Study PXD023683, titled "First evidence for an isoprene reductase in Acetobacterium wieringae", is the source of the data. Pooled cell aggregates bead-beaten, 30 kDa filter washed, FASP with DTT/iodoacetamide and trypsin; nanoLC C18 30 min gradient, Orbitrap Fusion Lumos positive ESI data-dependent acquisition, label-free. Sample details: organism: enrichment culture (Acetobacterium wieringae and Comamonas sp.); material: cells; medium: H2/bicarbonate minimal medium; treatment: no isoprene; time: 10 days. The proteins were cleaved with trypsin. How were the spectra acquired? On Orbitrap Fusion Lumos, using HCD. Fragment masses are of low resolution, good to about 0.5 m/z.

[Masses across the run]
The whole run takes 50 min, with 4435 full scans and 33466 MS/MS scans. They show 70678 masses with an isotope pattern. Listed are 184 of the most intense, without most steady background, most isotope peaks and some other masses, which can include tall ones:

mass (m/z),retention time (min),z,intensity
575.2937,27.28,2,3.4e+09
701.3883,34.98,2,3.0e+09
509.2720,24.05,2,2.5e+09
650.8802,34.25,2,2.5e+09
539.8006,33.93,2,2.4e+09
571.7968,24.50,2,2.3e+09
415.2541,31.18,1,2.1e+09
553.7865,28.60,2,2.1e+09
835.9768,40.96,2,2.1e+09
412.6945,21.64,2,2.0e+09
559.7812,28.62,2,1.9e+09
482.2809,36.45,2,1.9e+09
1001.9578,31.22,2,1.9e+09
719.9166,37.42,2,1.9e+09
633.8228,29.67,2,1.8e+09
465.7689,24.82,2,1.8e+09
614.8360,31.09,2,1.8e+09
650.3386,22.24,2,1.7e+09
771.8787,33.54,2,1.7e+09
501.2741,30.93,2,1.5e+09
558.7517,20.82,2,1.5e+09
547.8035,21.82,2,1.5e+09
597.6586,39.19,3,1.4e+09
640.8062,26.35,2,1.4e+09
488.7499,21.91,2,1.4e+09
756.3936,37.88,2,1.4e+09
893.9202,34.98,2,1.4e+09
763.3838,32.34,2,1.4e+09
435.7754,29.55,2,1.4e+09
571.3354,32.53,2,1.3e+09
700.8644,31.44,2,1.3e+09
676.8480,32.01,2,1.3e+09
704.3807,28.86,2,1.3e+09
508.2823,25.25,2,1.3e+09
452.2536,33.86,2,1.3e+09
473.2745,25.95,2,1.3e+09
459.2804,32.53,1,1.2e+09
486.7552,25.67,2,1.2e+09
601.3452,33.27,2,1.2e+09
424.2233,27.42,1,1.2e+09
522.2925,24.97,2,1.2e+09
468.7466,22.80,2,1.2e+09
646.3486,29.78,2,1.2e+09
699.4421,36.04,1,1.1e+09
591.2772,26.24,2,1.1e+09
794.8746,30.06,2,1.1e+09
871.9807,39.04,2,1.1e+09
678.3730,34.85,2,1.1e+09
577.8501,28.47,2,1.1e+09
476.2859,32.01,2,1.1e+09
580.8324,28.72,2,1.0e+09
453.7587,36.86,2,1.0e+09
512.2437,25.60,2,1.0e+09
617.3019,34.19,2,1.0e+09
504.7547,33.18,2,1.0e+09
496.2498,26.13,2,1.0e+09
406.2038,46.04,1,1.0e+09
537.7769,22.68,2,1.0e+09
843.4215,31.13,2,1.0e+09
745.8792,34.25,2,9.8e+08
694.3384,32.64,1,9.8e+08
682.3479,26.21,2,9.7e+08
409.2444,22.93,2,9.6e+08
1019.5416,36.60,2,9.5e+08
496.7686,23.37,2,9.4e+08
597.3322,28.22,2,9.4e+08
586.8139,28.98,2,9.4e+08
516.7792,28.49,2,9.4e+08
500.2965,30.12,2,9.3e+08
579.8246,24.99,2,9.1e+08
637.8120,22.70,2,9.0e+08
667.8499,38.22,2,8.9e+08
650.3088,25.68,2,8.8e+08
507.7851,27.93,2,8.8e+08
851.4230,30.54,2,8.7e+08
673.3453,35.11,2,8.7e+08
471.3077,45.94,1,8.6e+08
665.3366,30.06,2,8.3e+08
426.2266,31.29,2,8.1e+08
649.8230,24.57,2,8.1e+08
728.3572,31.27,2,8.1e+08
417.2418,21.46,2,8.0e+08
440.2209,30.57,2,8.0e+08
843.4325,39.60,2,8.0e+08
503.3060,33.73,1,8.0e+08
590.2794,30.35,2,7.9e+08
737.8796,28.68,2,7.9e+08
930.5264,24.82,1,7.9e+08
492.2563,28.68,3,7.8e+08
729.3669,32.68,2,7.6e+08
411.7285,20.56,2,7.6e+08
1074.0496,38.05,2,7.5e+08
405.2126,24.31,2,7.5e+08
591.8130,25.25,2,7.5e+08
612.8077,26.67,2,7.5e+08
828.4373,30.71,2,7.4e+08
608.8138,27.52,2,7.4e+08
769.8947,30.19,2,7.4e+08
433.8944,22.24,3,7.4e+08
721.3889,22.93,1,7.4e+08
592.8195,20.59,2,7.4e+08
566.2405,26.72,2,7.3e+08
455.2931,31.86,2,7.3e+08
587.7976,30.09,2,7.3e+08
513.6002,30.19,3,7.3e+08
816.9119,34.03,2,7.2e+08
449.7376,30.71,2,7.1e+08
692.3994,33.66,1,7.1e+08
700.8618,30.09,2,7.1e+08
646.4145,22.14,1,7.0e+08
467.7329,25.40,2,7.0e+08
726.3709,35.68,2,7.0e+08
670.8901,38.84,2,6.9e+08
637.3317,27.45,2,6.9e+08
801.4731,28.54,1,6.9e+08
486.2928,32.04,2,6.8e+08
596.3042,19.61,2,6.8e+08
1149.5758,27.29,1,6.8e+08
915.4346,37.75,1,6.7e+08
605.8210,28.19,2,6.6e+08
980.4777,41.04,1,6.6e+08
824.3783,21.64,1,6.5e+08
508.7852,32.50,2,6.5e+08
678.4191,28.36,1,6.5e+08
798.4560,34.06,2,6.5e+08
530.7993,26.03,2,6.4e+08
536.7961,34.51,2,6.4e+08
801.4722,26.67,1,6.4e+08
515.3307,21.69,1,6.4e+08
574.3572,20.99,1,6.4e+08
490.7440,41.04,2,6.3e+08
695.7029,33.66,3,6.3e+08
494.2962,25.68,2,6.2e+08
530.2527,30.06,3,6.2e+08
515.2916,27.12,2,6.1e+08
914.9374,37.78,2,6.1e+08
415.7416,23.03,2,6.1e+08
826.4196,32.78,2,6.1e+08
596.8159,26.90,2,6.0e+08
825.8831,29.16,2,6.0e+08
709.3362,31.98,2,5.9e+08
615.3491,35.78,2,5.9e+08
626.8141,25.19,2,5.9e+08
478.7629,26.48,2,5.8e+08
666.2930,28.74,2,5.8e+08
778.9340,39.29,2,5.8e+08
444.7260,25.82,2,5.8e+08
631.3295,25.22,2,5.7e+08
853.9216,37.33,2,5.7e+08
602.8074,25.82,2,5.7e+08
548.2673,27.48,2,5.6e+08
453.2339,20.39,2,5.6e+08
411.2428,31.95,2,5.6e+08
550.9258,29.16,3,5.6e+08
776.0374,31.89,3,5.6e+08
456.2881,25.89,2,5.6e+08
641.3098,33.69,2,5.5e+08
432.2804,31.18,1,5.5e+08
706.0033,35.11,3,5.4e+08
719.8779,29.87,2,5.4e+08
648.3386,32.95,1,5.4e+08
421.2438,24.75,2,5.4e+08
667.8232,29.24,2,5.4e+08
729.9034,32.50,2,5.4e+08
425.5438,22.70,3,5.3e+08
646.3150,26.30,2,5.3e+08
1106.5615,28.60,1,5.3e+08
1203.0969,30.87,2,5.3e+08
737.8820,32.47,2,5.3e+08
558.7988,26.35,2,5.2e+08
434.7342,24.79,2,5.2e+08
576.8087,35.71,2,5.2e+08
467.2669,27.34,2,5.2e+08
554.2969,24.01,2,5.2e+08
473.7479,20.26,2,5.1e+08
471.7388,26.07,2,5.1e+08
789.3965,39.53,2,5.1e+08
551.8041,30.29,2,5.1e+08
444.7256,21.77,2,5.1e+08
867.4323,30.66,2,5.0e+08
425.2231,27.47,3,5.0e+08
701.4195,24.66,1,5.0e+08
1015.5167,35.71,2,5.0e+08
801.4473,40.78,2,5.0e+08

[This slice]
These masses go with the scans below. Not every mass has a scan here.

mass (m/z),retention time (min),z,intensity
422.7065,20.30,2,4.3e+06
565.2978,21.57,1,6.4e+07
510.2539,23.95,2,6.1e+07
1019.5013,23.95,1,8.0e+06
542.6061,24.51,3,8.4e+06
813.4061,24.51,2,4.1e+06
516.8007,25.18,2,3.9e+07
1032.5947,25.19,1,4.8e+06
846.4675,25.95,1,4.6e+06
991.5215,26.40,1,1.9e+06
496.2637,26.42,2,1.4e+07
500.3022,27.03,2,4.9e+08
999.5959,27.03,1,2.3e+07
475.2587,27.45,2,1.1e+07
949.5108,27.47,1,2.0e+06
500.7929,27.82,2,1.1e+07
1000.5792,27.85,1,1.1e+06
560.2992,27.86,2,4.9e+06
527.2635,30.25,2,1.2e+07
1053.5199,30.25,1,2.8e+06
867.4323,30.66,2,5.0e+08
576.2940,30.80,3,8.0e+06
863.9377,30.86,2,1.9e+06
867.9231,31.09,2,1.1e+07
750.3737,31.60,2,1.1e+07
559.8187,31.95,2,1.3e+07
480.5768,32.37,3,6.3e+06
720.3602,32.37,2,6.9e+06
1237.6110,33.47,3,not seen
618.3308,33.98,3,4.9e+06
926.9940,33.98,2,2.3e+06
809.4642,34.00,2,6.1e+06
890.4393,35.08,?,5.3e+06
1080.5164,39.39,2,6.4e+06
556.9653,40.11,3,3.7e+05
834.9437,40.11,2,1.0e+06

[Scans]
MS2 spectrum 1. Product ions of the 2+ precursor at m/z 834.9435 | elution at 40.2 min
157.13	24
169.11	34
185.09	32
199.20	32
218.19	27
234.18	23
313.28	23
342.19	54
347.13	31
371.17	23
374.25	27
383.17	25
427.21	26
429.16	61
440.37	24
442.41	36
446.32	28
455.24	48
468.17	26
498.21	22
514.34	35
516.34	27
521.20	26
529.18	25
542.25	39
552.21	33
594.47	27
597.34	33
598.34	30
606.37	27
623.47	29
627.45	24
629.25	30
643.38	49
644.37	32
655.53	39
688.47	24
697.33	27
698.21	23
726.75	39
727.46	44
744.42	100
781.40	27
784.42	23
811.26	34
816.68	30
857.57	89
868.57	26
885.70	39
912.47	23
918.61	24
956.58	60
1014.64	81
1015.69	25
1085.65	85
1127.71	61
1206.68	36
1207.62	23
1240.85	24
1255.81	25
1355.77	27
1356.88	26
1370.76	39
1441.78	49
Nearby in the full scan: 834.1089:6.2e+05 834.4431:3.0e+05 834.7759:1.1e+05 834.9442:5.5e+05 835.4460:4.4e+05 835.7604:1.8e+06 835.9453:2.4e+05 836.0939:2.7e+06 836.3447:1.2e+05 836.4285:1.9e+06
Peak identities: 218.19 [y_2 +AK], 374.25 [y_4 +GV], 516.34 [y_6 +AA], 885.70 [y_9 +QLQ], 1014.64 [y_10 +E], 1127.71 [y_11 +L], 1240.85 [y_12 +L], 1355.77 [y_13 +D], 185.09 [b_2 +SP], 429.16 [b_4 +ED], 542.25 [b_5 +L], 655.53 [b_6 +L], 784.42 [b_7 +E], 912.47 [b_8 +Q], 427.21 [y_5-H2O], 868.57 [y_9-NH3], 1206.68 [b_11-H2O], 157.13 [a_2], 514.34 [a_5], 627.45 [a_6 or y_7-NH3], 1015.69 [y_10 M+1], 1356.88 [y_13 M+1]
Top hit: SPEDLLEQLQAAGVAK
Probability correct: 99%
Alternatives: nothing close

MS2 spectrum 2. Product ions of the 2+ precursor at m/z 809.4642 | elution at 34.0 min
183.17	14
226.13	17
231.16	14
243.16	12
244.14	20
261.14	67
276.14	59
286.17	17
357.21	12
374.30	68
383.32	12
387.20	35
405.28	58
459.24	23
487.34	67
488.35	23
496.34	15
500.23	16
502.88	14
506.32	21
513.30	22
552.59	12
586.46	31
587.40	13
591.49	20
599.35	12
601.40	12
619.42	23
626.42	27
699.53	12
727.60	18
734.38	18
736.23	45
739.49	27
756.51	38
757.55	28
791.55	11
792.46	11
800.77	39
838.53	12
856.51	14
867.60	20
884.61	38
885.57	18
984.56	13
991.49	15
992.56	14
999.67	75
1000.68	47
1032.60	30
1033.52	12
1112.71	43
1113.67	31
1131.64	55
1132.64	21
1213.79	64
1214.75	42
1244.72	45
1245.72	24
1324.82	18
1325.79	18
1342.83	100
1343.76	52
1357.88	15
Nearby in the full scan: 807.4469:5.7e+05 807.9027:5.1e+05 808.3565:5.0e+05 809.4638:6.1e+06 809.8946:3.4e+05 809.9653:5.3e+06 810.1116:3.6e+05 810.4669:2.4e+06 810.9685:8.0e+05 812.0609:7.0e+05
Peak identities: 261.14 [y_2 +NK], 374.30 [y_3 +L], 487.34 [y_4 +I], 586.46 [y_5 +V], 699.53 [y_6 +L], 756.51 [y_7 +G], 884.61 [y_8 +Q], 999.67 [y_9 +D], 1112.71 [y_10 +I], 1213.79 [y_11 +T], 1342.83 [y_12 +E], 736.23 [y_13^2 +K], 276.14 [b_2 +FK], 405.28 [b_3 +E], 506.32 [b_4 +T], 619.42 [b_5 +I], 734.38 [b_6 +D], 1032.60 [b_9 +QGL], 1131.64 [b_10 +V], 1244.72 [b_11 +I], 1357.88 [b_12 +L], 243.16 [y_2-H2O], 244.14 [y_2-NH3], 357.21 [y_3-NH3], 739.49 [y_7-NH3], 867.60 [y_8-NH3], 1324.82 [y_12-H2O], 1325.79 [y_12-NH3], 387.20 [b_3-H2O], 601.40 [b_5-H2O], 591.49 [a_5], 800.77 [prec-H2O^2], 587.40 [y_5 M+1], 885.57 [y_8 M+1], 1000.68 [y_9 M+1], 1033.52 [b_9 M+1], 1113.67 [y_10 M+1], 1132.64 [b_10 M+1], 1214.75 [y_11 M+1], 1245.72 [b_11 M+1], 1343.76 [y_12 M+1]
Top hit: FKETIDQGLVILNK
Probability correct: 99%
Alternatives: nothing close

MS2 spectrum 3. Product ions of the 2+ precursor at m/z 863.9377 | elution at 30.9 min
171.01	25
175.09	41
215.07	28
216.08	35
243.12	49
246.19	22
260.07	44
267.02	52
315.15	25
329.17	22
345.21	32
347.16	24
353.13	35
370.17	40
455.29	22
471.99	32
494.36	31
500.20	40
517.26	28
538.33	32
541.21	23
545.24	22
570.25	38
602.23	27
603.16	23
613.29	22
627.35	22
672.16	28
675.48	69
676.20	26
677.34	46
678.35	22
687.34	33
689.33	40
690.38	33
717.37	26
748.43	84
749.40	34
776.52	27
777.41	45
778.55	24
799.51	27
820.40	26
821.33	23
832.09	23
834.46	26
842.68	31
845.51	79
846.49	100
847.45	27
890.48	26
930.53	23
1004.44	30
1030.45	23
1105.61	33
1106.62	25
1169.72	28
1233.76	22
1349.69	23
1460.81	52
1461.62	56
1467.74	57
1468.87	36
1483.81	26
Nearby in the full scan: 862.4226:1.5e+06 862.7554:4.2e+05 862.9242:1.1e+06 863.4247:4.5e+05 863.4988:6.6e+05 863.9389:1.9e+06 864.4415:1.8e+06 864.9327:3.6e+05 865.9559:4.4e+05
Peak identities: 677.34 [y_6], 1004.44 [y_9 +TLI], 1105.61 [y_10 +T], 1233.76 [y_11 +Q], 1467.74 [y_13 +SF], 260.07 [b_2 +MQ], 347.16 [b_3 +S], 494.36 [b_4 +F], 315.15 [y_3-NH3], 243.12 [b_2-NH3], 329.17 [b_3-H2O], 678.35 [y_6 M+1], 1106.62 [y_10 M+1], 1468.87 [y_13 M+1]
Top hit: MQSFQTTLISEEGKK
Probability correct: 90%
Alternatives: nothing close

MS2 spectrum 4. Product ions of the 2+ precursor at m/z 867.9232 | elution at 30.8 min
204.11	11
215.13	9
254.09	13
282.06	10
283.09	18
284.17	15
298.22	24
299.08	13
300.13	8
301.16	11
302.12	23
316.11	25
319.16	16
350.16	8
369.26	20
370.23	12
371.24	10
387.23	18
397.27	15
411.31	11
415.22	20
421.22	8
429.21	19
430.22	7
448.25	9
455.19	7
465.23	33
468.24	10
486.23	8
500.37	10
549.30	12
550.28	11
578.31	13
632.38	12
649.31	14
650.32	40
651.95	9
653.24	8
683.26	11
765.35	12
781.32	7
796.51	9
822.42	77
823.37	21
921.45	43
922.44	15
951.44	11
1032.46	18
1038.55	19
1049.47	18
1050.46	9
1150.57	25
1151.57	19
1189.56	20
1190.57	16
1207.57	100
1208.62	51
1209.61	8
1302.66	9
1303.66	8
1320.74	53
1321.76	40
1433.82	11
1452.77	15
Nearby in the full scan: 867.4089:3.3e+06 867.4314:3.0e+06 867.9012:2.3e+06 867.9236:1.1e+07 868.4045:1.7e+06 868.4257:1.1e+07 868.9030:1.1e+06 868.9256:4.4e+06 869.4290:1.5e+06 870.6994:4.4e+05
Peak identities: 204.11 [y_2 +GK], 319.16 [y_3 +D], 448.25 [y_4 +E], 549.30 [y_5 +T], 650.32 [y_6 +T], 765.35 [y_7 +D], 822.42 [y_8 +G], 921.45 [y_9 +V], 1049.47 [y_10 +Q], 1150.57 [y_11 +T], 1207.57 [y_12 +G], 1320.74 [y_13 +L], 1433.82 [y_14 +I], 215.13 [b_2 +VN(deam)], 302.12 [b_3 +S], 415.22 [b_4 +I], 301.16 [y_3-H2O], 632.38 [y_6-H2O], 1032.46 [y_10-NH3], 1189.56 [y_12-H2O], 1302.66 [y_13-H2O], 651.95 [y_13-H2O^2], 397.27 [b_4-H2O], 796.51 [b_8-H2O], 387.23 [a_4], 500.37 [a_5], 823.37 [y_8 M+1], 922.44 [y_9 M+1], 1050.46 [y_10 M+1], 1151.57 [y_11 M+1], 1208.62 [y_12 M+1], 1321.76 [y_13 M+1]
Top hit: VN(deam)SILGTQVGDTTEDGK
Probability correct: 98%
Alternatives: nothing close

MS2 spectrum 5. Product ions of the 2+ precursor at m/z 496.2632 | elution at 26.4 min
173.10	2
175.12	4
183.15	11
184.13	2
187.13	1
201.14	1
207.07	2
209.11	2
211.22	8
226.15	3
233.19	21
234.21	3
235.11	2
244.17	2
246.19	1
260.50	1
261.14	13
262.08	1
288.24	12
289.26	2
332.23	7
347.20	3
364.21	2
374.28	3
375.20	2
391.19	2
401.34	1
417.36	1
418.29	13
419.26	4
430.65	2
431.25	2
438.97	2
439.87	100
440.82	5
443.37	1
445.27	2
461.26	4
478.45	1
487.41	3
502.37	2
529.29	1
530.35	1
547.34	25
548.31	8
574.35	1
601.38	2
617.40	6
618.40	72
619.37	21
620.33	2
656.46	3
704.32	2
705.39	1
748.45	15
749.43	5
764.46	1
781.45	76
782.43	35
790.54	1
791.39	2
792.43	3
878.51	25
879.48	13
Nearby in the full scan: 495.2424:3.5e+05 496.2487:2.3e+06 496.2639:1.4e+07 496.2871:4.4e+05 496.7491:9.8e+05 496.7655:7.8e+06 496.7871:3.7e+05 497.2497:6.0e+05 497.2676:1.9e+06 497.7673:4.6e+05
Peak identities: 175.12 [y_1 +R], 347.20 [y_3 +TA], 418.29 [y_4 +A], 547.34 [y_5 +E], 618.40 [y_6 +A], 781.45 [y_7 +Y], 878.51 [y_8 +P], 439.87 [y_8^2], 211.22 [b_2 +LP], 374.28 [b_3 +Y], 445.27 [b_4 +A], 183.15 [a_2], 617.40 [a_6], 487.41 [prec-H2O^2], 419.26 [y_4 M+1], 548.31 [y_5 M+1], 619.37 [y_6 M+1], 782.43 [y_7 M+1], 879.48 [y_8 M+1]
Top hit: LPYAEATAR
Probability correct: 99%
Alternatives: nothing close

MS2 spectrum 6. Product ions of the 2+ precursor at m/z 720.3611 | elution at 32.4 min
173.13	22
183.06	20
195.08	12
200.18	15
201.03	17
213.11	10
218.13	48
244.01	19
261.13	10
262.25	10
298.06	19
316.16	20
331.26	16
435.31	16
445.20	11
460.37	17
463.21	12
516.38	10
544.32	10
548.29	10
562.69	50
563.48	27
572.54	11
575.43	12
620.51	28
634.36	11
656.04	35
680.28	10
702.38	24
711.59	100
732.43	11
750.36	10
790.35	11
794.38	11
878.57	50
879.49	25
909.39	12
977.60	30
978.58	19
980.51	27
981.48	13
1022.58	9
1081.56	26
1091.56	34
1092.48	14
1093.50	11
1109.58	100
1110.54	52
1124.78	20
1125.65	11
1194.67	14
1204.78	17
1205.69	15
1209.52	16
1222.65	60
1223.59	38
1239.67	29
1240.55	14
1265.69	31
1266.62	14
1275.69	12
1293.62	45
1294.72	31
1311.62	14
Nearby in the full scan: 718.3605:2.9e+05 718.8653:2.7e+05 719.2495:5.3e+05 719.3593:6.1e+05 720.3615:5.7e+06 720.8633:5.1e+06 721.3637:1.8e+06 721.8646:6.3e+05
Peak identities: 218.13 [y_2 +AK], 331.26 [y_3 +I], 460.37 [y_4 +E], 575.43 [y_5 +D], 878.57 [y_7 +FR], 977.60 [y_8 +V], 1124.78 [y_9 +F], 562.69 [y_9^2], 1239.67 [y_10 +D], 620.51 [y_10^2], 656.04 [y_11^2 +A], 201.03 [b_2 +EA], 316.16 [b_3 +D], 463.21 [b_4 +F], 980.51 [b_8], 1109.58 [b_9 +E], 1222.65 [b_10 +I], 1293.62 [b_11 +A], 200.18 [y_2-H2O], 183.06 [b_2-H2O], 445.20 [b_4-H2O], 544.32 [b_5-H2O], 1091.56 [b_9-H2O], 1275.69 [b_11-H2O], 173.13 [a_2], 435.31 [a_4], 1081.56 [a_9], 1194.67 [a_10], 711.59 [prec-H2O^2], 879.49 [y_7 M+1], 978.58 [y_8 M+1], 981.48 [b_8 M+1], 1110.54 [b_9 M+1], 1125.65 [y_9 M+1], 1223.59 [b_10 M+1], 1240.55 [y_10 M+1], 1294.72 [b_11 M+1]
Top hit: EADFVFRDEIAK
Probability correct: 99%
Alternatives: nothing close

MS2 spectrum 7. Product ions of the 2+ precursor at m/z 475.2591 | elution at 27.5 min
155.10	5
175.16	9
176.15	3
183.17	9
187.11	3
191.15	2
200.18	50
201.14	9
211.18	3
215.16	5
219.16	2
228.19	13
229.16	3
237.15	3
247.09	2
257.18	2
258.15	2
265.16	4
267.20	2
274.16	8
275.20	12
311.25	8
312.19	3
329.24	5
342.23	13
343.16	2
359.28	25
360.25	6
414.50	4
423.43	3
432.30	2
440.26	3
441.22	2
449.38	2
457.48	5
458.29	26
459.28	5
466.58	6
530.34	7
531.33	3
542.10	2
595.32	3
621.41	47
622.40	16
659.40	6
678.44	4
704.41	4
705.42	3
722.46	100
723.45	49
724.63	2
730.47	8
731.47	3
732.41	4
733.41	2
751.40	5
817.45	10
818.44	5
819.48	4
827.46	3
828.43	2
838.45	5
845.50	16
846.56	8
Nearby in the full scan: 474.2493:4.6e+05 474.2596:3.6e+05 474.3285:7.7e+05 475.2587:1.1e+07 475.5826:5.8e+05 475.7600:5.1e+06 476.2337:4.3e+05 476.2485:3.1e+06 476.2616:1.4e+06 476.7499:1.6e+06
Peak identities: 175.16 [y_1 +R], 359.28 [y_3 +PS], 458.29 [y_4 +V], 621.41 [y_5 +Y], 722.46 [y_6 +T], 228.19 [b_2 +NL], 329.24 [b_3 +T], 342.23 [y_3-NH3], 440.26 [y_4-H2O], 704.41 [y_6-H2O], 817.45 [y_7-H2O], 211.18 [b_2-NH3], 311.25 [b_3-H2O], 200.18 [a_2], 360.25 [y_3 M+1], 459.28 [y_4 M+1], 622.40 [y_5 M+1], 723.45 [y_6 M+1]
Top hit: NLTYVPSR
Probability correct: 99%
Alternatives: nothing close

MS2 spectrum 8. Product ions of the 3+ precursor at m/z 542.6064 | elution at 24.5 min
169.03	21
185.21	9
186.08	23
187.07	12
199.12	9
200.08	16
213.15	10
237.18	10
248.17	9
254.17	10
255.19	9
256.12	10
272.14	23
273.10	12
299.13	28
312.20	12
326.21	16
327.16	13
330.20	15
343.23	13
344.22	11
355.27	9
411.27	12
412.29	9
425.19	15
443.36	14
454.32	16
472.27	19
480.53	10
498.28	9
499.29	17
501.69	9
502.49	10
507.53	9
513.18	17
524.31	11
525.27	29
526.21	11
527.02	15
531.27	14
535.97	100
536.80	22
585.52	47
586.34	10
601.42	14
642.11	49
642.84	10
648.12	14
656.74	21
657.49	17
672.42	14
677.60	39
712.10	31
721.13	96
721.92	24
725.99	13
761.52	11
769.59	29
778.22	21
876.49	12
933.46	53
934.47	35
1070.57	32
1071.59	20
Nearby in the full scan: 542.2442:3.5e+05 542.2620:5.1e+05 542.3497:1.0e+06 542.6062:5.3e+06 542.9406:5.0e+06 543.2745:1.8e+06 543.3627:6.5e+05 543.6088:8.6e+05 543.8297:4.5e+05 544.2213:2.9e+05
Peak identities: 248.17 [y_2 +TK], 472.27 [y_4 +SH], 601.42 [y_5 +E], 672.42 [y_6 +A], 876.49 [y_8 +GF], 933.46 [y_9 +G], 1070.57 [y_10 +H], 535.97 [y_10^2], 585.52 [y_11^2 +V], 642.11 [y_12^2 +I], 677.60 [y_13^2 +A], 721.13 [y_14^2 +S], 778.22 [y_15^2 +N], 186.08 [b_2 +AN], 712.10 [y_14-H2O^2], 169.03 [b_2-NH3], 256.12 [b_3-NH3], 326.21 [b_4-H2O], 513.18 [b_11^2 or y_15-H2O^3], 934.47 [y_9 M+1], 1071.59 [y_10 M+1]
Top hit: ANSAIVHGGFAESHTK
Probability correct: 99%
Alternatives: nothing close

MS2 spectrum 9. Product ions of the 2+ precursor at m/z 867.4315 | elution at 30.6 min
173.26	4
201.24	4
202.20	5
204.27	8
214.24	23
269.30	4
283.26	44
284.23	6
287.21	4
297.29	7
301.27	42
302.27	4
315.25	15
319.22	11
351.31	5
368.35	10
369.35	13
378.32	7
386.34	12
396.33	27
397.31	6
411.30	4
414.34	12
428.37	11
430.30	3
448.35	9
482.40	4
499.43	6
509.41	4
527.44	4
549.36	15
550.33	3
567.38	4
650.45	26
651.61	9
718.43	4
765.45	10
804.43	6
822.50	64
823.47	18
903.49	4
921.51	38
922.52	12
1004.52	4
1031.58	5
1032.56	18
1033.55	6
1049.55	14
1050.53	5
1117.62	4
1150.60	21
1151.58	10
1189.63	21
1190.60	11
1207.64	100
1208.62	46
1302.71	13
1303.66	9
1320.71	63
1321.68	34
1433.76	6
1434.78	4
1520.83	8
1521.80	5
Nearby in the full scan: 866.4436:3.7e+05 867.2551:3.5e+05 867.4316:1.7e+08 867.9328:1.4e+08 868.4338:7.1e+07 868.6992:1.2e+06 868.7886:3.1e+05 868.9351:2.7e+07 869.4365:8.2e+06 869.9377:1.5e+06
Relative to scan 4, this peptide measures about 0.98 Da lighter. The peaks in common include that scan's y_7, y_8, y_9, y_10, y_11, y_12, y_13 and y_14.
Peak identities: 204.27 [y_2 +GK], 319.22 [y_3 +D], 448.35 [y_4 +E], 549.36 [y_5 +T], 650.45 [y_6 +T], 765.45 [y_7 +D], 822.50 [y_8 +G], 921.51 [y_9 +V], 1049.55 [y_10 +Q], 1150.60 [y_11 +T], 1207.64 [y_12 +G], 1320.71 [y_13 +L], 1433.76 [y_14 +I], 1520.83 [y_15 +S], 214.24 [b_2 +VN], 301.27 [b_3 +S], 414.34 [b_4 +I], 527.44 [b_5 +L], 430.30 [y_4-H2O], 804.43 [y_8-H2O], 903.49 [y_9-H2O], 1031.58 [y_10-H2O], 1032.56 [y_10-NH3], 1189.63 [y_12-H2O], 1302.71 [y_13-H2O], 283.26 [b_3-H2O], 396.33 [b_4-H2O], 509.41 [b_5-H2O], 567.38 [b_6-NH3], 386.34 [a_4], 499.43 [a_5], 550.33 [y_5 M+1], 651.61 [y_6 M+1], 823.47 [y_8 M+1], 922.52 [y_9 M+1], 1033.55 [y_10-NH3 M+1], 1050.53 [y_10 M+1], 1151.58 [y_11 M+1], 1208.62 [y_12 M+1], 1321.68 [y_13 M+1], 1434.78 [y_14 M+1], 1521.80 [y_15 M+1]
Top hit: VNSILGTQVGDTTEDGK
Probability correct: 99%
Alternatives: nothing close

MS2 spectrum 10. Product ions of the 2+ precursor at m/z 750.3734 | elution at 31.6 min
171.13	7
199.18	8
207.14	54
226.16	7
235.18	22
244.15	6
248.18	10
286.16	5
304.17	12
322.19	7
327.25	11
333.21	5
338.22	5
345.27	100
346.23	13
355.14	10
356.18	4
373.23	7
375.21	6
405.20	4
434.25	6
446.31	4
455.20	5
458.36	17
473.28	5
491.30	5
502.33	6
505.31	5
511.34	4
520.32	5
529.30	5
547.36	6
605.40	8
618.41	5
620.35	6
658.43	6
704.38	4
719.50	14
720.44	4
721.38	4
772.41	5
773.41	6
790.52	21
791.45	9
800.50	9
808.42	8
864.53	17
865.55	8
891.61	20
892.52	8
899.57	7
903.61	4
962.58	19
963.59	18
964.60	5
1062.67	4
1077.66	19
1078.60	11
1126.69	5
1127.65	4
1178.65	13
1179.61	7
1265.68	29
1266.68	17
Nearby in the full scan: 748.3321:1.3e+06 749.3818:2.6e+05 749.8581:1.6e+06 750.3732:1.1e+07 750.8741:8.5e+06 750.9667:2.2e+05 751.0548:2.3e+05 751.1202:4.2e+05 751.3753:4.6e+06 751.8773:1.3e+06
Peak identities: 248.18 [y_2 +TK], 345.27 [y_3 +P], 458.36 [y_4 +I], 605.40 [y_5 +F], 719.50 [y_6 +N], 790.52 [y_7 +A], 891.61 [y_8 +T], 446.31 [y_8^2], 962.58 [y_9 +A], 1077.66 [y_10 +D], 1178.65 [y_11 +T], 1265.68 [y_12 +S], 235.18 [b_2 +AY], 322.19 [b_3 +S], 327.25 [y_3-H2O], 772.41 [y_7-H2O], 773.41 [y_7-NH3], 304.17 [b_3-H2O], 405.20 [b_4-H2O], 520.32 [b_5-H2O], 207.14 [a_2], 720.44 [y_6 M+1], 791.45 [y_7 M+1], 892.52 [y_8 M+1], 1078.60 [y_10 M+1], 1179.61 [y_11 M+1], 1266.68 [y_12 M+1]
Top hit: AYSTDATANFIPTK
Probability correct: 99%
Alternatives: nothing close

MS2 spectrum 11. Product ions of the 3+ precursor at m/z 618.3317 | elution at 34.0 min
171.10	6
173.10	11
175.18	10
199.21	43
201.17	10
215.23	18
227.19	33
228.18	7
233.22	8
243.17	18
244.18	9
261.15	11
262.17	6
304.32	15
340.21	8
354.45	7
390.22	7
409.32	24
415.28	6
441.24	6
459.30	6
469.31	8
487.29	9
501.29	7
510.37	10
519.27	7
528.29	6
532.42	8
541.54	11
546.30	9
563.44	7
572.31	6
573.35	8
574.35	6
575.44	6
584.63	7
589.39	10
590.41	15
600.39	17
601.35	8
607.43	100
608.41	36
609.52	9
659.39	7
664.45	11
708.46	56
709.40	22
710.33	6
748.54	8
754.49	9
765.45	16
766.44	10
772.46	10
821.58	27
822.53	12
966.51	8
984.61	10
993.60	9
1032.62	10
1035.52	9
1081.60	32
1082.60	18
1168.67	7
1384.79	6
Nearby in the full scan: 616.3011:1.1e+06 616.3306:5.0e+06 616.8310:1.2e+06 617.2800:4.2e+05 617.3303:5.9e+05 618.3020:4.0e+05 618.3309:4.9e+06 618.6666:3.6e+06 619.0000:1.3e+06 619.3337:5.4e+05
Peak identities: 175.18 [y_1 +R], 409.32 [y_3 +PH], 510.37 [y_4 +T], 607.43 [y_5 +P], 304.32 [y_5^2], 708.46 [y_6 +T], 821.58 [y_7 +L], 984.61 [y_8 +Y], 1081.60 [y_9 +P], 541.54 [y_9^2], 1168.67 [y_10 +S], 1384.79 [y_12 +TD], 227.19 [b_2 +LL], 340.21 [b_3 +I], 469.31 [b_4 +E], 772.46 [b_7 +TDS], 1032.62 [b_9 +PY], 573.35 [b_10^2 +L], 589.39 [y_5-H2O], 590.41 [y_5-NH3], 532.42 [y_9-H2O^2], 748.54 [y_13-H2O^2], 754.49 [b_7-H2O], 199.21 [a_2], 608.41 [y_5 M+1], 709.40 [y_6 M+1], 822.53 [y_7 M+1], 1082.60 [y_9 M+1]
Top hit: LLIETDSPYLTPTPHR
Probability correct: 99%
Alternatives: nothing close

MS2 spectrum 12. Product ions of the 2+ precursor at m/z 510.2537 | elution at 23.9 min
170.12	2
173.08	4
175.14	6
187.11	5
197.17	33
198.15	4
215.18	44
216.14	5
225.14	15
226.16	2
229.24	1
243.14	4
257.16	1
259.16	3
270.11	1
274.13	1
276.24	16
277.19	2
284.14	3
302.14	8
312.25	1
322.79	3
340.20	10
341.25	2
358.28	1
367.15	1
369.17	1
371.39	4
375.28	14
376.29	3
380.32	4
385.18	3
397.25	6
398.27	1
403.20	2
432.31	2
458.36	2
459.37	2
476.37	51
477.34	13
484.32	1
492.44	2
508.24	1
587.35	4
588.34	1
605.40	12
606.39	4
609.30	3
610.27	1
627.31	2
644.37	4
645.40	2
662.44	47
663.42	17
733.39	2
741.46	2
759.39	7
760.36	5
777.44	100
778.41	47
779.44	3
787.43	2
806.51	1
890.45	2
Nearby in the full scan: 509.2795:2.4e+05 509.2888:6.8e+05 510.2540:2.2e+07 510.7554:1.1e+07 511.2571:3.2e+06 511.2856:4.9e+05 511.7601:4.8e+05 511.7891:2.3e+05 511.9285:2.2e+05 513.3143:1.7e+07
Peak identities: 175.14 [y_1 +R], 276.24 [y_2 +T], 375.28 [y_3 +V], 476.37 [y_4 +T], 605.40 [y_5 +E], 662.44 [y_6 +G], 777.44 [y_7 +D], 243.14 [b_2 +EI], 259.16 [y_2-NH3], 587.35 [y_5-H2O], 644.37 [y_6-H2O], 759.39 [y_7-H2O], 225.14 [b_2-H2O], 340.20 [b_3-H2O], 397.25 [b_4-H2O], 215.18 [a_2], 376.29 [y_3 M+1], 398.27 [b_4-H2O M+1], 477.34 [y_4 M+1], 606.39 [y_5 M+1], 663.42 [y_6 M+1], 778.41 [y_7 M+1]
Top hit: EIDGETVTR
Probability correct: 99%
Alternatives: nothing close

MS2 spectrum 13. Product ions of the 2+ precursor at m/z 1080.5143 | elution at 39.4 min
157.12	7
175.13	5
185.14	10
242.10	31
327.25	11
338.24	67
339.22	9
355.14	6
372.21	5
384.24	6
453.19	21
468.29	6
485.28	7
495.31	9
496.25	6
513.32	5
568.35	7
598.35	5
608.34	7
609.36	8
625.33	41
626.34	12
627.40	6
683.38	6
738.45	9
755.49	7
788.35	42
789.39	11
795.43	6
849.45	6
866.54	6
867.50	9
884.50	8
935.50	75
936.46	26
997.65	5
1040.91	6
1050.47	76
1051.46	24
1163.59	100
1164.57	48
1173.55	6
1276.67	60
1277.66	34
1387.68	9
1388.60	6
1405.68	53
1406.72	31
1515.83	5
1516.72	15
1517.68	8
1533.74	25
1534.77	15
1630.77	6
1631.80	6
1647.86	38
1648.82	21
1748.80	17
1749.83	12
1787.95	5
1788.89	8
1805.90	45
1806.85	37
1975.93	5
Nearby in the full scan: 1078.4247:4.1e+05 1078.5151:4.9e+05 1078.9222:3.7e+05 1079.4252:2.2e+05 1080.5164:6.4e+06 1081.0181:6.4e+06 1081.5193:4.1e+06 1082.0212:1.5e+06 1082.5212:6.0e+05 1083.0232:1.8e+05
Peak identities: 175.13 [y_1 +R], 338.24 [y_2 +Y], 453.19 [y_3 +D], 568.35 [y_4 +D], 625.33 [y_5 +G], 788.35 [y_6 +Y], 935.50 [y_7 +F], 1050.47 [y_8 +D], 1163.59 [y_9 +L], 1276.67 [y_10 +I], 1405.68 [y_11 +E], 1533.74 [y_12 +Q], 1647.86 [y_13 +N], 1748.80 [y_14 +T], 1805.90 [y_15 +G], 1975.93 [y_17 +GL], 185.14 [b_2 +AL], 242.10 [b_3 +G], 513.32 [b_6 +LGT], 627.40 [b_7 +N], 755.49 [b_8 +Q], 884.50 [b_9 +E], 997.65 [b_10 +I], 608.34 [y_5-NH3], 1387.68 [y_11-H2O], 1515.83 [y_12-H2O], 1516.72 [y_12-NH3], 1630.77 [y_13-NH3], 1787.95 [y_15-H2O], 1788.89 [y_15-NH3], 495.31 [b_6-H2O], 609.36 [b_7-H2O], 738.45 [b_8-NH3], 866.54 [b_9-H2O], 867.50 [b_9-NH3], 327.25 [a_4], 384.24 [a_5], 485.28 [a_6], 626.34 [y_5 M+1], 789.39 [y_6 M+1], 936.46 [y_7 M+1], 1051.46 [y_8 M+1], 1164.57 [y_9 M+1], 1277.66 [y_10 M+1], 1406.72 [y_11 M+1], 1517.68 [y_12-NH3 M+1], 1534.77 [y_12 M+1], 1631.80 [y_13-NH3 M+1], 1648.82 [y_13 M+1], 1749.83 [y_14 M+1], 1806.85 [y_15 M+1]
Top hit: ALGLGTNQEILDFYGDDYR
Probability correct: 99%
Alternatives: nothing close

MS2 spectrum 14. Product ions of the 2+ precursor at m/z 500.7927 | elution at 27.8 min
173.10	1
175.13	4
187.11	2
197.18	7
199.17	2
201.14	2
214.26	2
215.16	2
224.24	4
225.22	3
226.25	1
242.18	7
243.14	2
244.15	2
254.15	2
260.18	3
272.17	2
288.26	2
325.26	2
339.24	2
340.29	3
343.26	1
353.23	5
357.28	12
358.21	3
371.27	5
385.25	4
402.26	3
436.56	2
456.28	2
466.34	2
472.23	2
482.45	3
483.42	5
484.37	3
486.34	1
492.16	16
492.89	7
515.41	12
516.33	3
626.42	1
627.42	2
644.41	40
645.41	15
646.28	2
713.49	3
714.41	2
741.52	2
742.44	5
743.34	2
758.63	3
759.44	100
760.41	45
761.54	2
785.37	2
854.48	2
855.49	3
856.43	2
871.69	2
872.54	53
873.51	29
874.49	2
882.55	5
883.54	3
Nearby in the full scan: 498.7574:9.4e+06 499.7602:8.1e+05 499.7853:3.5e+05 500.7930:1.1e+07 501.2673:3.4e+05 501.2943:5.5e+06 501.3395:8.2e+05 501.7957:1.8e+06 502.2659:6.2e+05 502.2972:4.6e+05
Peak identities: 175.13 [y_1 +R], 288.26 [y_2 +L], 402.26 [y_3 +N], 515.41 [y_4 +I], 644.41 [y_5 +E], 759.44 [y_6 +N(deam)], 872.54 [y_7 +L], 242.18 [b_2 +KL], 357.28 [b_3 +N(deam)], 486.34 [b_4 +E], 713.49 [b_6 +IN], 385.25 [y_3-NH3], 741.52 [y_6-H2O], 742.44 [y_6-NH3], 855.49 [y_7-NH3], 224.24 [b_2-H2O], 339.24 [b_3-H2O], 340.29 [b_3-NH3], 214.26 [a_2], 492.16 [prec-H2O^2], 358.21 [b_3 M+1], 516.33 [y_4 M+1], 645.41 [y_5 M+1], 714.41 [b_6 M+1], 743.34 [y_6-NH3 M+1], 760.41 [y_6 M+1], 856.43 [y_7-NH3 M+1], 873.51 [y_7 M+1]
Top hit: KLN(deam)EINLR
Probability correct: 99%
Alternatives: nothing close

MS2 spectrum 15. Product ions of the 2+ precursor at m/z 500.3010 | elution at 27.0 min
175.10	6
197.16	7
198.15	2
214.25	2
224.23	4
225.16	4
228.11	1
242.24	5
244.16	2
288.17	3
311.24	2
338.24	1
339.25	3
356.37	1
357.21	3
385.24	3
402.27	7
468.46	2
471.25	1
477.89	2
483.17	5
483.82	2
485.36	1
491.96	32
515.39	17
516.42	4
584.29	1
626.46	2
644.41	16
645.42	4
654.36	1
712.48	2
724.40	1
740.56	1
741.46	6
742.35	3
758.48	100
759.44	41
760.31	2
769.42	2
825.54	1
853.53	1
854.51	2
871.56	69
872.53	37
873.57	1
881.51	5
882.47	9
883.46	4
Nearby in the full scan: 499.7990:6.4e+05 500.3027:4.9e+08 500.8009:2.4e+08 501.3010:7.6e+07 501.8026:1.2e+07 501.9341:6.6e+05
Against scan 14, the neutral mass is about 0.98 Da lighter. Shared peaks include scan 14's b_2, y_1, y_2, y_3, y_4 and y_5.
Peak identities: 175.10 [y_1 +R], 288.17 [y_2 +L], 402.27 [y_3 +N], 515.39 [y_4 +I], 644.41 [y_5 +E], 758.48 [y_6 +N], 871.56 [y_7 +L], 242.24 [b_2 +KL], 485.36 [b_4 +NE], 712.48 [b_6 +IN], 825.54 [b_7 +L], 385.24 [y_3-NH3], 626.46 [y_5-H2O], 741.46 [y_6-NH3], 854.51 [y_7-NH3], 224.23 [b_2-H2O], 225.16 [b_2-NH3], 339.25 [b_3-NH3], 516.42 [y_4 M+1], 645.42 [y_5 M+1], 742.35 [y_6-NH3 M+1], 759.44 [y_6 M+1], 872.53 [y_7 M+1]
Top hit: KLNEINLR
Probability correct: 99%
Alternatives: nothing close

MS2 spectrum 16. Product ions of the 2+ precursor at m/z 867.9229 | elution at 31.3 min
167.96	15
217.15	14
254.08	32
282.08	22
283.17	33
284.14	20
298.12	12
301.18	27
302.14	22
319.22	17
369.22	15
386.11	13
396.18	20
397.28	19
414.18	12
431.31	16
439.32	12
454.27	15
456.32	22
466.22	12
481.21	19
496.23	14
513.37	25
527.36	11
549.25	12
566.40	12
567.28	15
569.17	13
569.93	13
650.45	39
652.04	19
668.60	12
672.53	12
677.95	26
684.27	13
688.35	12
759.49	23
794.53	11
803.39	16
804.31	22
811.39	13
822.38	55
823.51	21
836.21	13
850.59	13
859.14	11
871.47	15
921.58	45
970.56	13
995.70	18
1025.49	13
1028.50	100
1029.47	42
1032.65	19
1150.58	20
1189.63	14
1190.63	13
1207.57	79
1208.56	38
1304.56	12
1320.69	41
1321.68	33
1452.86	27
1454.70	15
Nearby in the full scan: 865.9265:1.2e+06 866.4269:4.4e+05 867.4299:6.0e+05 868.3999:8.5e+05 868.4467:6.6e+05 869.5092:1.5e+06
The same precursor as scan 4 and at about the same time. A modification may sit on another residue here, which would move the fragments between the two sites. Shared peaks include that scan's y_3, y_5, y_6, y_8 and y_9.
Peak identities: 319.22 [y_3 +DGK], 549.25 [y_5 +TE], 650.45 [y_6 +T], 822.38 [y_8 +GD], 921.58 [y_9 +V], 1208.56 [y_12 +GTQ(deam)], 1321.68 [y_13 +L], 301.18 [b_3 +VNS], 414.18 [b_4 +I], 527.36 [b_5 +L], 970.56 [b_10], 431.31 [y_4-NH3], 283.17 [b_3-H2O], 396.18 [b_4-H2O], 566.40 [b_6-H2O], 567.28 [b_6-NH3 or y_11-H2O^2], 859.14 [prec-H2O^2], 823.51 [y_8 M+1]
Top hit: VNSILGTQ(deam)VGDTTEDGK
Probability correct: 60%
Alternatives: VNSILGTQVGDTTEDGK selected as M+1 (prob. 15%); VN(deam)SILGTQVGDTTEDGK (prob. 5%); other (prob. 20%)

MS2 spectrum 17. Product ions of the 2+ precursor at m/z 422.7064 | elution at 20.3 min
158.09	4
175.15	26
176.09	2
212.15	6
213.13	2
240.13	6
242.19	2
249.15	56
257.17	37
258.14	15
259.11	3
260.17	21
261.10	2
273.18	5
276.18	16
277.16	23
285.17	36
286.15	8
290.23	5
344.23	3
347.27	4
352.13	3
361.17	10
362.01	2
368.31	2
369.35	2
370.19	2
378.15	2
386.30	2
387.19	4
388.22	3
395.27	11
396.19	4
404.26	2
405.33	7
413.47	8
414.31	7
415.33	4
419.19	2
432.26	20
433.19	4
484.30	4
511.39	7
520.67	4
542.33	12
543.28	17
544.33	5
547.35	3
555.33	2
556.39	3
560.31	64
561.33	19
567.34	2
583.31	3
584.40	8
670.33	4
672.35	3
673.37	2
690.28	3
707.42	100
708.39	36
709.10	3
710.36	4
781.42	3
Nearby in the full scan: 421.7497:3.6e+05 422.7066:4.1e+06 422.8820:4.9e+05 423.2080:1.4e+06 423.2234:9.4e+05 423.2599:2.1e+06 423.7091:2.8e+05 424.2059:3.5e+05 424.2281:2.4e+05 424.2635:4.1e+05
Peak identities: 175.15 [y_1 +R], 290.23 [y_2 +D], 361.17 [y_3 +A], 432.26 [y_4 +A], 560.31 [y_5 +Q], 707.42 [y_6 +F], 285.17 [b_2 +HF], 484.30 [b_4 +QA], 555.33 [b_5 +A], 670.33 [b_6 +D], 158.09 [y_1-NH3], 273.18 [y_2-NH3], 344.23 [y_3-NH3], 542.33 [y_5-H2O], 543.28 [y_5-NH3], 395.27 [b_3-H2O], 257.17 [a_2], 362.01 [y_3 M+1], 433.19 [y_4 M+1], 544.33 [y_5-NH3 M+1], 561.33 [y_5 M+1], 708.39 [y_6 M+1]
Top hit: HFQAADR
Probability correct: 80%
Alternatives: FHQAADR (prob. 20%)
The evidence is split between these peptides.

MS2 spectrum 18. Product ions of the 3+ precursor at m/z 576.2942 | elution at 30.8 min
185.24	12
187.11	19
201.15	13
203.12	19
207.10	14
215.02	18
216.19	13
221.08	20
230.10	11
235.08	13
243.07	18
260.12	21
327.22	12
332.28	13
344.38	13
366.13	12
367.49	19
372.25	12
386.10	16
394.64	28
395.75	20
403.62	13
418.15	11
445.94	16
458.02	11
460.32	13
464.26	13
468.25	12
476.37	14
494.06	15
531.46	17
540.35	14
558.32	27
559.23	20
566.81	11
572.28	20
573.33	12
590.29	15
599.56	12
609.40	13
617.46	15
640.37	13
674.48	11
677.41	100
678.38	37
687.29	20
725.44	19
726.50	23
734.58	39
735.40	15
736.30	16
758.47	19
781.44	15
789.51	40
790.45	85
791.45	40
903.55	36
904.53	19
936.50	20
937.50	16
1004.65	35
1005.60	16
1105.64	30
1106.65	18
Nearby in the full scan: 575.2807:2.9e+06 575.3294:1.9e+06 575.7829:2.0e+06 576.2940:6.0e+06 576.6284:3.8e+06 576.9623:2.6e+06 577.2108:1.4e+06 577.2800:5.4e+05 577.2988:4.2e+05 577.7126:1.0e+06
The same neutral mass as scan 3, at another charge and at about the same time. Shared peaks include scan 3's b_2, y_6, y_9 and y_10.
Peak identities: 332.28 [y_3 +GKK], 590.29 [y_5 +EE], 677.41 [y_6 +S], 790.45 [y_7 +I], 903.55 [y_8 +L], 1004.65 [y_9 +T], 1105.64 [y_10 +T], 617.46 [y_11^2 +Q], 734.58 [y_13^2 +SF], 260.12 [b_2 +MQ], 789.51 [y_14-H2O^2], 243.07 [b_2-NH3], 678.38 [y_6 M+1], 791.45 [y_7 M+1], 904.53 [y_8 M+1], 1005.60 [y_9 M+1], 1106.65 [y_10 M+1]
Top hit: MQSFQTTLISEEGKK
Probability correct: 99%
Alternatives: nothing close

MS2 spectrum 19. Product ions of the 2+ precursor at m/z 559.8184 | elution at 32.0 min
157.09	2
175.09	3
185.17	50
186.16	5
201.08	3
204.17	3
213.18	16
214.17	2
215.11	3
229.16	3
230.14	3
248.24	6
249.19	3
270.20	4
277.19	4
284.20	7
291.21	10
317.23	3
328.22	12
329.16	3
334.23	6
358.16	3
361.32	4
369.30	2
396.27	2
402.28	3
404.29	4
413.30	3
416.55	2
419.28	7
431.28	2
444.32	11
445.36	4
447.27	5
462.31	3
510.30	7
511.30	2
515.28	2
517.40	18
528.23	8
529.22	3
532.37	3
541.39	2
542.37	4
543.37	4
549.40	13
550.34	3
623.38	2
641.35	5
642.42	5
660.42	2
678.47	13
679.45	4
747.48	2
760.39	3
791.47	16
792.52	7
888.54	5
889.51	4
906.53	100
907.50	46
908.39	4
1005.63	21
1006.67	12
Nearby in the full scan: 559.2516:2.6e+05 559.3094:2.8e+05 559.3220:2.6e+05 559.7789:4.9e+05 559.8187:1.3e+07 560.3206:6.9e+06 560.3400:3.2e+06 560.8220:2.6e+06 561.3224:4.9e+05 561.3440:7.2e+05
Peak identities: 248.24 [y_2 +TK], 361.32 [y_3 +I], 462.31 [y_4 +T], 549.40 [y_5 +S], 678.47 [y_6 +E], 791.47 [y_7 +L], 906.53 [y_8 +D], 1005.63 [y_9 +V], 213.18 [b_2 +IV], 328.22 [b_3 +D], 230.14 [y_2-H2O], 444.32 [y_4-H2O], 532.37 [y_5-NH3], 660.42 [y_6-H2O], 888.54 [y_8-H2O], 185.17 [a_2], 413.30 [a_4], 542.37 [a_5], 550.34 [y_5 M+1], 679.45 [y_6 M+1], 792.52 [y_7 M+1], 907.50 [y_8 M+1], 1006.67 [y_9 M+1]
Top hit: IVDLESTITK
Probability correct: 99%
Alternatives: nothing close

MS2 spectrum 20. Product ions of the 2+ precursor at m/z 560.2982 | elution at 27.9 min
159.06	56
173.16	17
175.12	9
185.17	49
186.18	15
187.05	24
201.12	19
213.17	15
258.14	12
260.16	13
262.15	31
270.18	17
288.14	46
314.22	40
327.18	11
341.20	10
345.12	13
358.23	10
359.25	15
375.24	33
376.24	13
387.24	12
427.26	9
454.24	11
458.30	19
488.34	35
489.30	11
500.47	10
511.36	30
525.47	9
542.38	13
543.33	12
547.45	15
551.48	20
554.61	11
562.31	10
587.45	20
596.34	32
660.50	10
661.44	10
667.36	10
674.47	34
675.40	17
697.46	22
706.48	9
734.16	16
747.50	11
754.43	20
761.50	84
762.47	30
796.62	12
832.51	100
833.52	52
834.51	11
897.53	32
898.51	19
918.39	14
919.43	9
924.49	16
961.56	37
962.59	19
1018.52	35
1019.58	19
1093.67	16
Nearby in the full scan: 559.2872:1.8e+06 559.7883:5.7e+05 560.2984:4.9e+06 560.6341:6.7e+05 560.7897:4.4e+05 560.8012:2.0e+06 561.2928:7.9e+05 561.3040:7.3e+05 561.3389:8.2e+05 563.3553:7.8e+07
Peak identities: 262.15 [y_2 +DK], 375.24 [y_3 +I], 488.34 [y_4 +L], 587.45 [y_5 +V], 674.47 [y_6 +S], 761.50 [y_7 +S], 832.51 [y_8 +A], 961.56 [y_9 +E], 1018.52 [y_10 +G], 159.06 [b_2 +TG], 288.14 [b_3 +E], 359.25 [b_4 +A], 358.23 [y_3-NH3], 270.18 [b_3-H2O], 341.20 [b_4-H2O], 260.16 [a_3], 551.48 [prec-H2O^2], 489.30 [y_4 M+1], 675.40 [y_6 M+1], 762.47 [y_7 M+1], 833.52 [y_8 M+1], 962.59 [y_9 M+1], 1019.58 [y_10 M+1]
Top hit: TGEASSVLIDK
Probability correct: 99%
Alternatives: nothing close

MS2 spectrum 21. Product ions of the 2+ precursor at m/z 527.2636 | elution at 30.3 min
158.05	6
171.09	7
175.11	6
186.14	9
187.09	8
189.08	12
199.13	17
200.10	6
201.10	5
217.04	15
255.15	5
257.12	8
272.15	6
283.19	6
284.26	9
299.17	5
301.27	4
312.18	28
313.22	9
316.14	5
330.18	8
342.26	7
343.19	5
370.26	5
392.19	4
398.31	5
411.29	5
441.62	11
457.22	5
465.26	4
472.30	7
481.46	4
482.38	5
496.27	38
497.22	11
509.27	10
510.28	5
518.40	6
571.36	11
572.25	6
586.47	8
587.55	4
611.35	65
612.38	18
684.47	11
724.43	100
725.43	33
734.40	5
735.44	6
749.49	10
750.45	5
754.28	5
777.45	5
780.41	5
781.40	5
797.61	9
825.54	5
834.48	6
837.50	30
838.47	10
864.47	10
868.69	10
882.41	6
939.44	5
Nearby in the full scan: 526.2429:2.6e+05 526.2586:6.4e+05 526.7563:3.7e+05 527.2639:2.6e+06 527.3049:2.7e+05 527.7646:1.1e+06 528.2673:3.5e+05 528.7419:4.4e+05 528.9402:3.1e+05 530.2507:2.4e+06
Peak identities: 175.11 [y_1 +R], 496.27 [y_4 +YTG], 611.35 [y_5 +D], 724.43 [y_6 +I], 837.50 [y_7 +I], 217.04 [b_2 +DT], 330.18 [b_3 +I], 158.05 [y_1-NH3], 316.14 [y_3-NH3], 199.13 [b_2-H2O], 312.18 [b_3-H2O], 189.08 [a_2], 518.40 [prec-H2O^2], 497.22 [y_4 M+1], 612.38 [y_5 M+1], 725.43 [y_6 M+1], 838.47 [y_7 M+1]
Top hit: DTIIDYTGR
Probability correct: 99%
Alternatives: nothing close

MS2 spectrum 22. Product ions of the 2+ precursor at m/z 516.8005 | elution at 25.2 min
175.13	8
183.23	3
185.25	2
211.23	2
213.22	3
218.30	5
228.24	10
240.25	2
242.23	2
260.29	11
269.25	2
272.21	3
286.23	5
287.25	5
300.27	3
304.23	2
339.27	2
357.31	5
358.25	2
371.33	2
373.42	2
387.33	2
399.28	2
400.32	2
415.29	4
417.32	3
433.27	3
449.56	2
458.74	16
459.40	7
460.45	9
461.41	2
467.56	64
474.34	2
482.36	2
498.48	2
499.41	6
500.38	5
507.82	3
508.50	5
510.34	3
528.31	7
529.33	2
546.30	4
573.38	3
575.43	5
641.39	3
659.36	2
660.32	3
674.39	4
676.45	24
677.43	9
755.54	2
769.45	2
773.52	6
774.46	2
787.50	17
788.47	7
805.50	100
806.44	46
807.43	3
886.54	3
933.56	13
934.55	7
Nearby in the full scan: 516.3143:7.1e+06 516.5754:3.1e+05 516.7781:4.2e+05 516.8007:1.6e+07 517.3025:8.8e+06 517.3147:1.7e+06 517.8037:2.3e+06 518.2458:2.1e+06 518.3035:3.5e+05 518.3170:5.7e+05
Peak identities: 260.29 [y_2 +LK], 373.42 [y_3 +I], 460.45 [y_4 +S], 575.43 [y_5 +D], 676.45 [y_6 +T], 805.50 [y_7 +E], 933.56 [y_8 +K], 467.56 [y_8^2], 228.24 [b_2 +VK], 357.31 [b_3 +E], 573.38 [b_5 +TD], 660.32 [b_6 +S], 773.52 [b_7 +I], 886.54 [b_8 +L], 242.23 [y_2-H2O], 787.50 [y_7-H2O], 211.23 [b_2-NH3], 339.27 [b_3-H2O], 755.54 [b_7-H2O], 358.25 [b_3 M+1], 461.41 [y_4 M+1], 677.43 [y_6 M+1], 774.46 [b_7 M+1], 806.44 [y_7 M+1], 934.55 [y_8 M+1]
Top hit: VKETDSILK
Probability correct: 99%
Alternatives: nothing close

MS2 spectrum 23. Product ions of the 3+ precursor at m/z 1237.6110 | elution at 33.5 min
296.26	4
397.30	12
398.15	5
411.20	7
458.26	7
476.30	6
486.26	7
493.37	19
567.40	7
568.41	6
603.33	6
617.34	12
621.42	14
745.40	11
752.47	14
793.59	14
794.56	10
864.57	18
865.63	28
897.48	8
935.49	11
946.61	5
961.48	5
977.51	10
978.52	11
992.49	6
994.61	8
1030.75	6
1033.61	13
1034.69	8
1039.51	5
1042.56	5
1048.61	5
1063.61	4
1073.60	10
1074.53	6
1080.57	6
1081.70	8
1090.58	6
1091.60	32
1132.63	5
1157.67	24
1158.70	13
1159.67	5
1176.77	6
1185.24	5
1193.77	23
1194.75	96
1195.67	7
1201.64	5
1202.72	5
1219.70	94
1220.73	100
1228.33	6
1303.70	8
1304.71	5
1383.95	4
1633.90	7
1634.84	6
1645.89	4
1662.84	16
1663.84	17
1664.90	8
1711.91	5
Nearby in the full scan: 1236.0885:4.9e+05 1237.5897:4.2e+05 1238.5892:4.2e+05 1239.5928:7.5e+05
Peak identities: -
Top hit: no reliable match

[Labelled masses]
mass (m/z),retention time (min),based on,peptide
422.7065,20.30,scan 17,HFQAADR (uncertain)
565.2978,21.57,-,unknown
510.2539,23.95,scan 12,EIDGETVTR
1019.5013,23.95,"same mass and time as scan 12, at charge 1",EIDGETVTR
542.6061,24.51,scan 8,ANSAIVHGGFAESHTK
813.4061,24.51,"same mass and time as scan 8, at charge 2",ANSAIVHGGFAESHTK
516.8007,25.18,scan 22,VKETDSILK
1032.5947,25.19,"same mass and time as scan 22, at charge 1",VKETDSILK
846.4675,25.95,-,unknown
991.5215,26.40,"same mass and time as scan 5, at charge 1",LPYAEATAR
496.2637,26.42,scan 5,LPYAEATAR
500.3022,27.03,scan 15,KLNEINLR
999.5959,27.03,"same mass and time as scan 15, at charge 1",KLNEINLR
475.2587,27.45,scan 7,NLTYVPSR
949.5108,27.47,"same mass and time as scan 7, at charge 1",NLTYVPSR
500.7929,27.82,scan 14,KLN(deam)EINLR
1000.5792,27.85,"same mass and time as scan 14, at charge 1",KLN(deam)EINLR
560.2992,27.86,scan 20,TGEASSVLIDK
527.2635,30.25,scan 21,DTIIDYTGR
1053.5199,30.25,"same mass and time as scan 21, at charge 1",DTIIDYTGR
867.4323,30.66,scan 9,VNSILGTQVGDTTEDGK
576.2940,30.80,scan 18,MQSFQTTLISEEGKK
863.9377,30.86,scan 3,MQSFQTTLISEEGKK
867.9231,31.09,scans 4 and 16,VN(deam)SILGTQVGDTTEDGK
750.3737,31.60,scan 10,AYSTDATANFIPTK
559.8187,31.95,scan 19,IVDLESTITK
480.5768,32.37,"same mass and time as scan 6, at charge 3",EADFVFRDEIAK
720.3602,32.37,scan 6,EADFVFRDEIAK
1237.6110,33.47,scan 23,unknown
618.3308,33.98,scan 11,LLIETDSPYLTPTPHR
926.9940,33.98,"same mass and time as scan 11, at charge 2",LLIETDSPYLTPTPHR
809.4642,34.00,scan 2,FKETIDQGLVILNK
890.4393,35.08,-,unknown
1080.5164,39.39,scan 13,ALGLGTNQEILDFYGDDYR
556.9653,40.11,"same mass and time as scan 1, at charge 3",SPEDLLEQLQAAGVAK
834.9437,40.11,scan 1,SPEDLLEQLQAAGVAK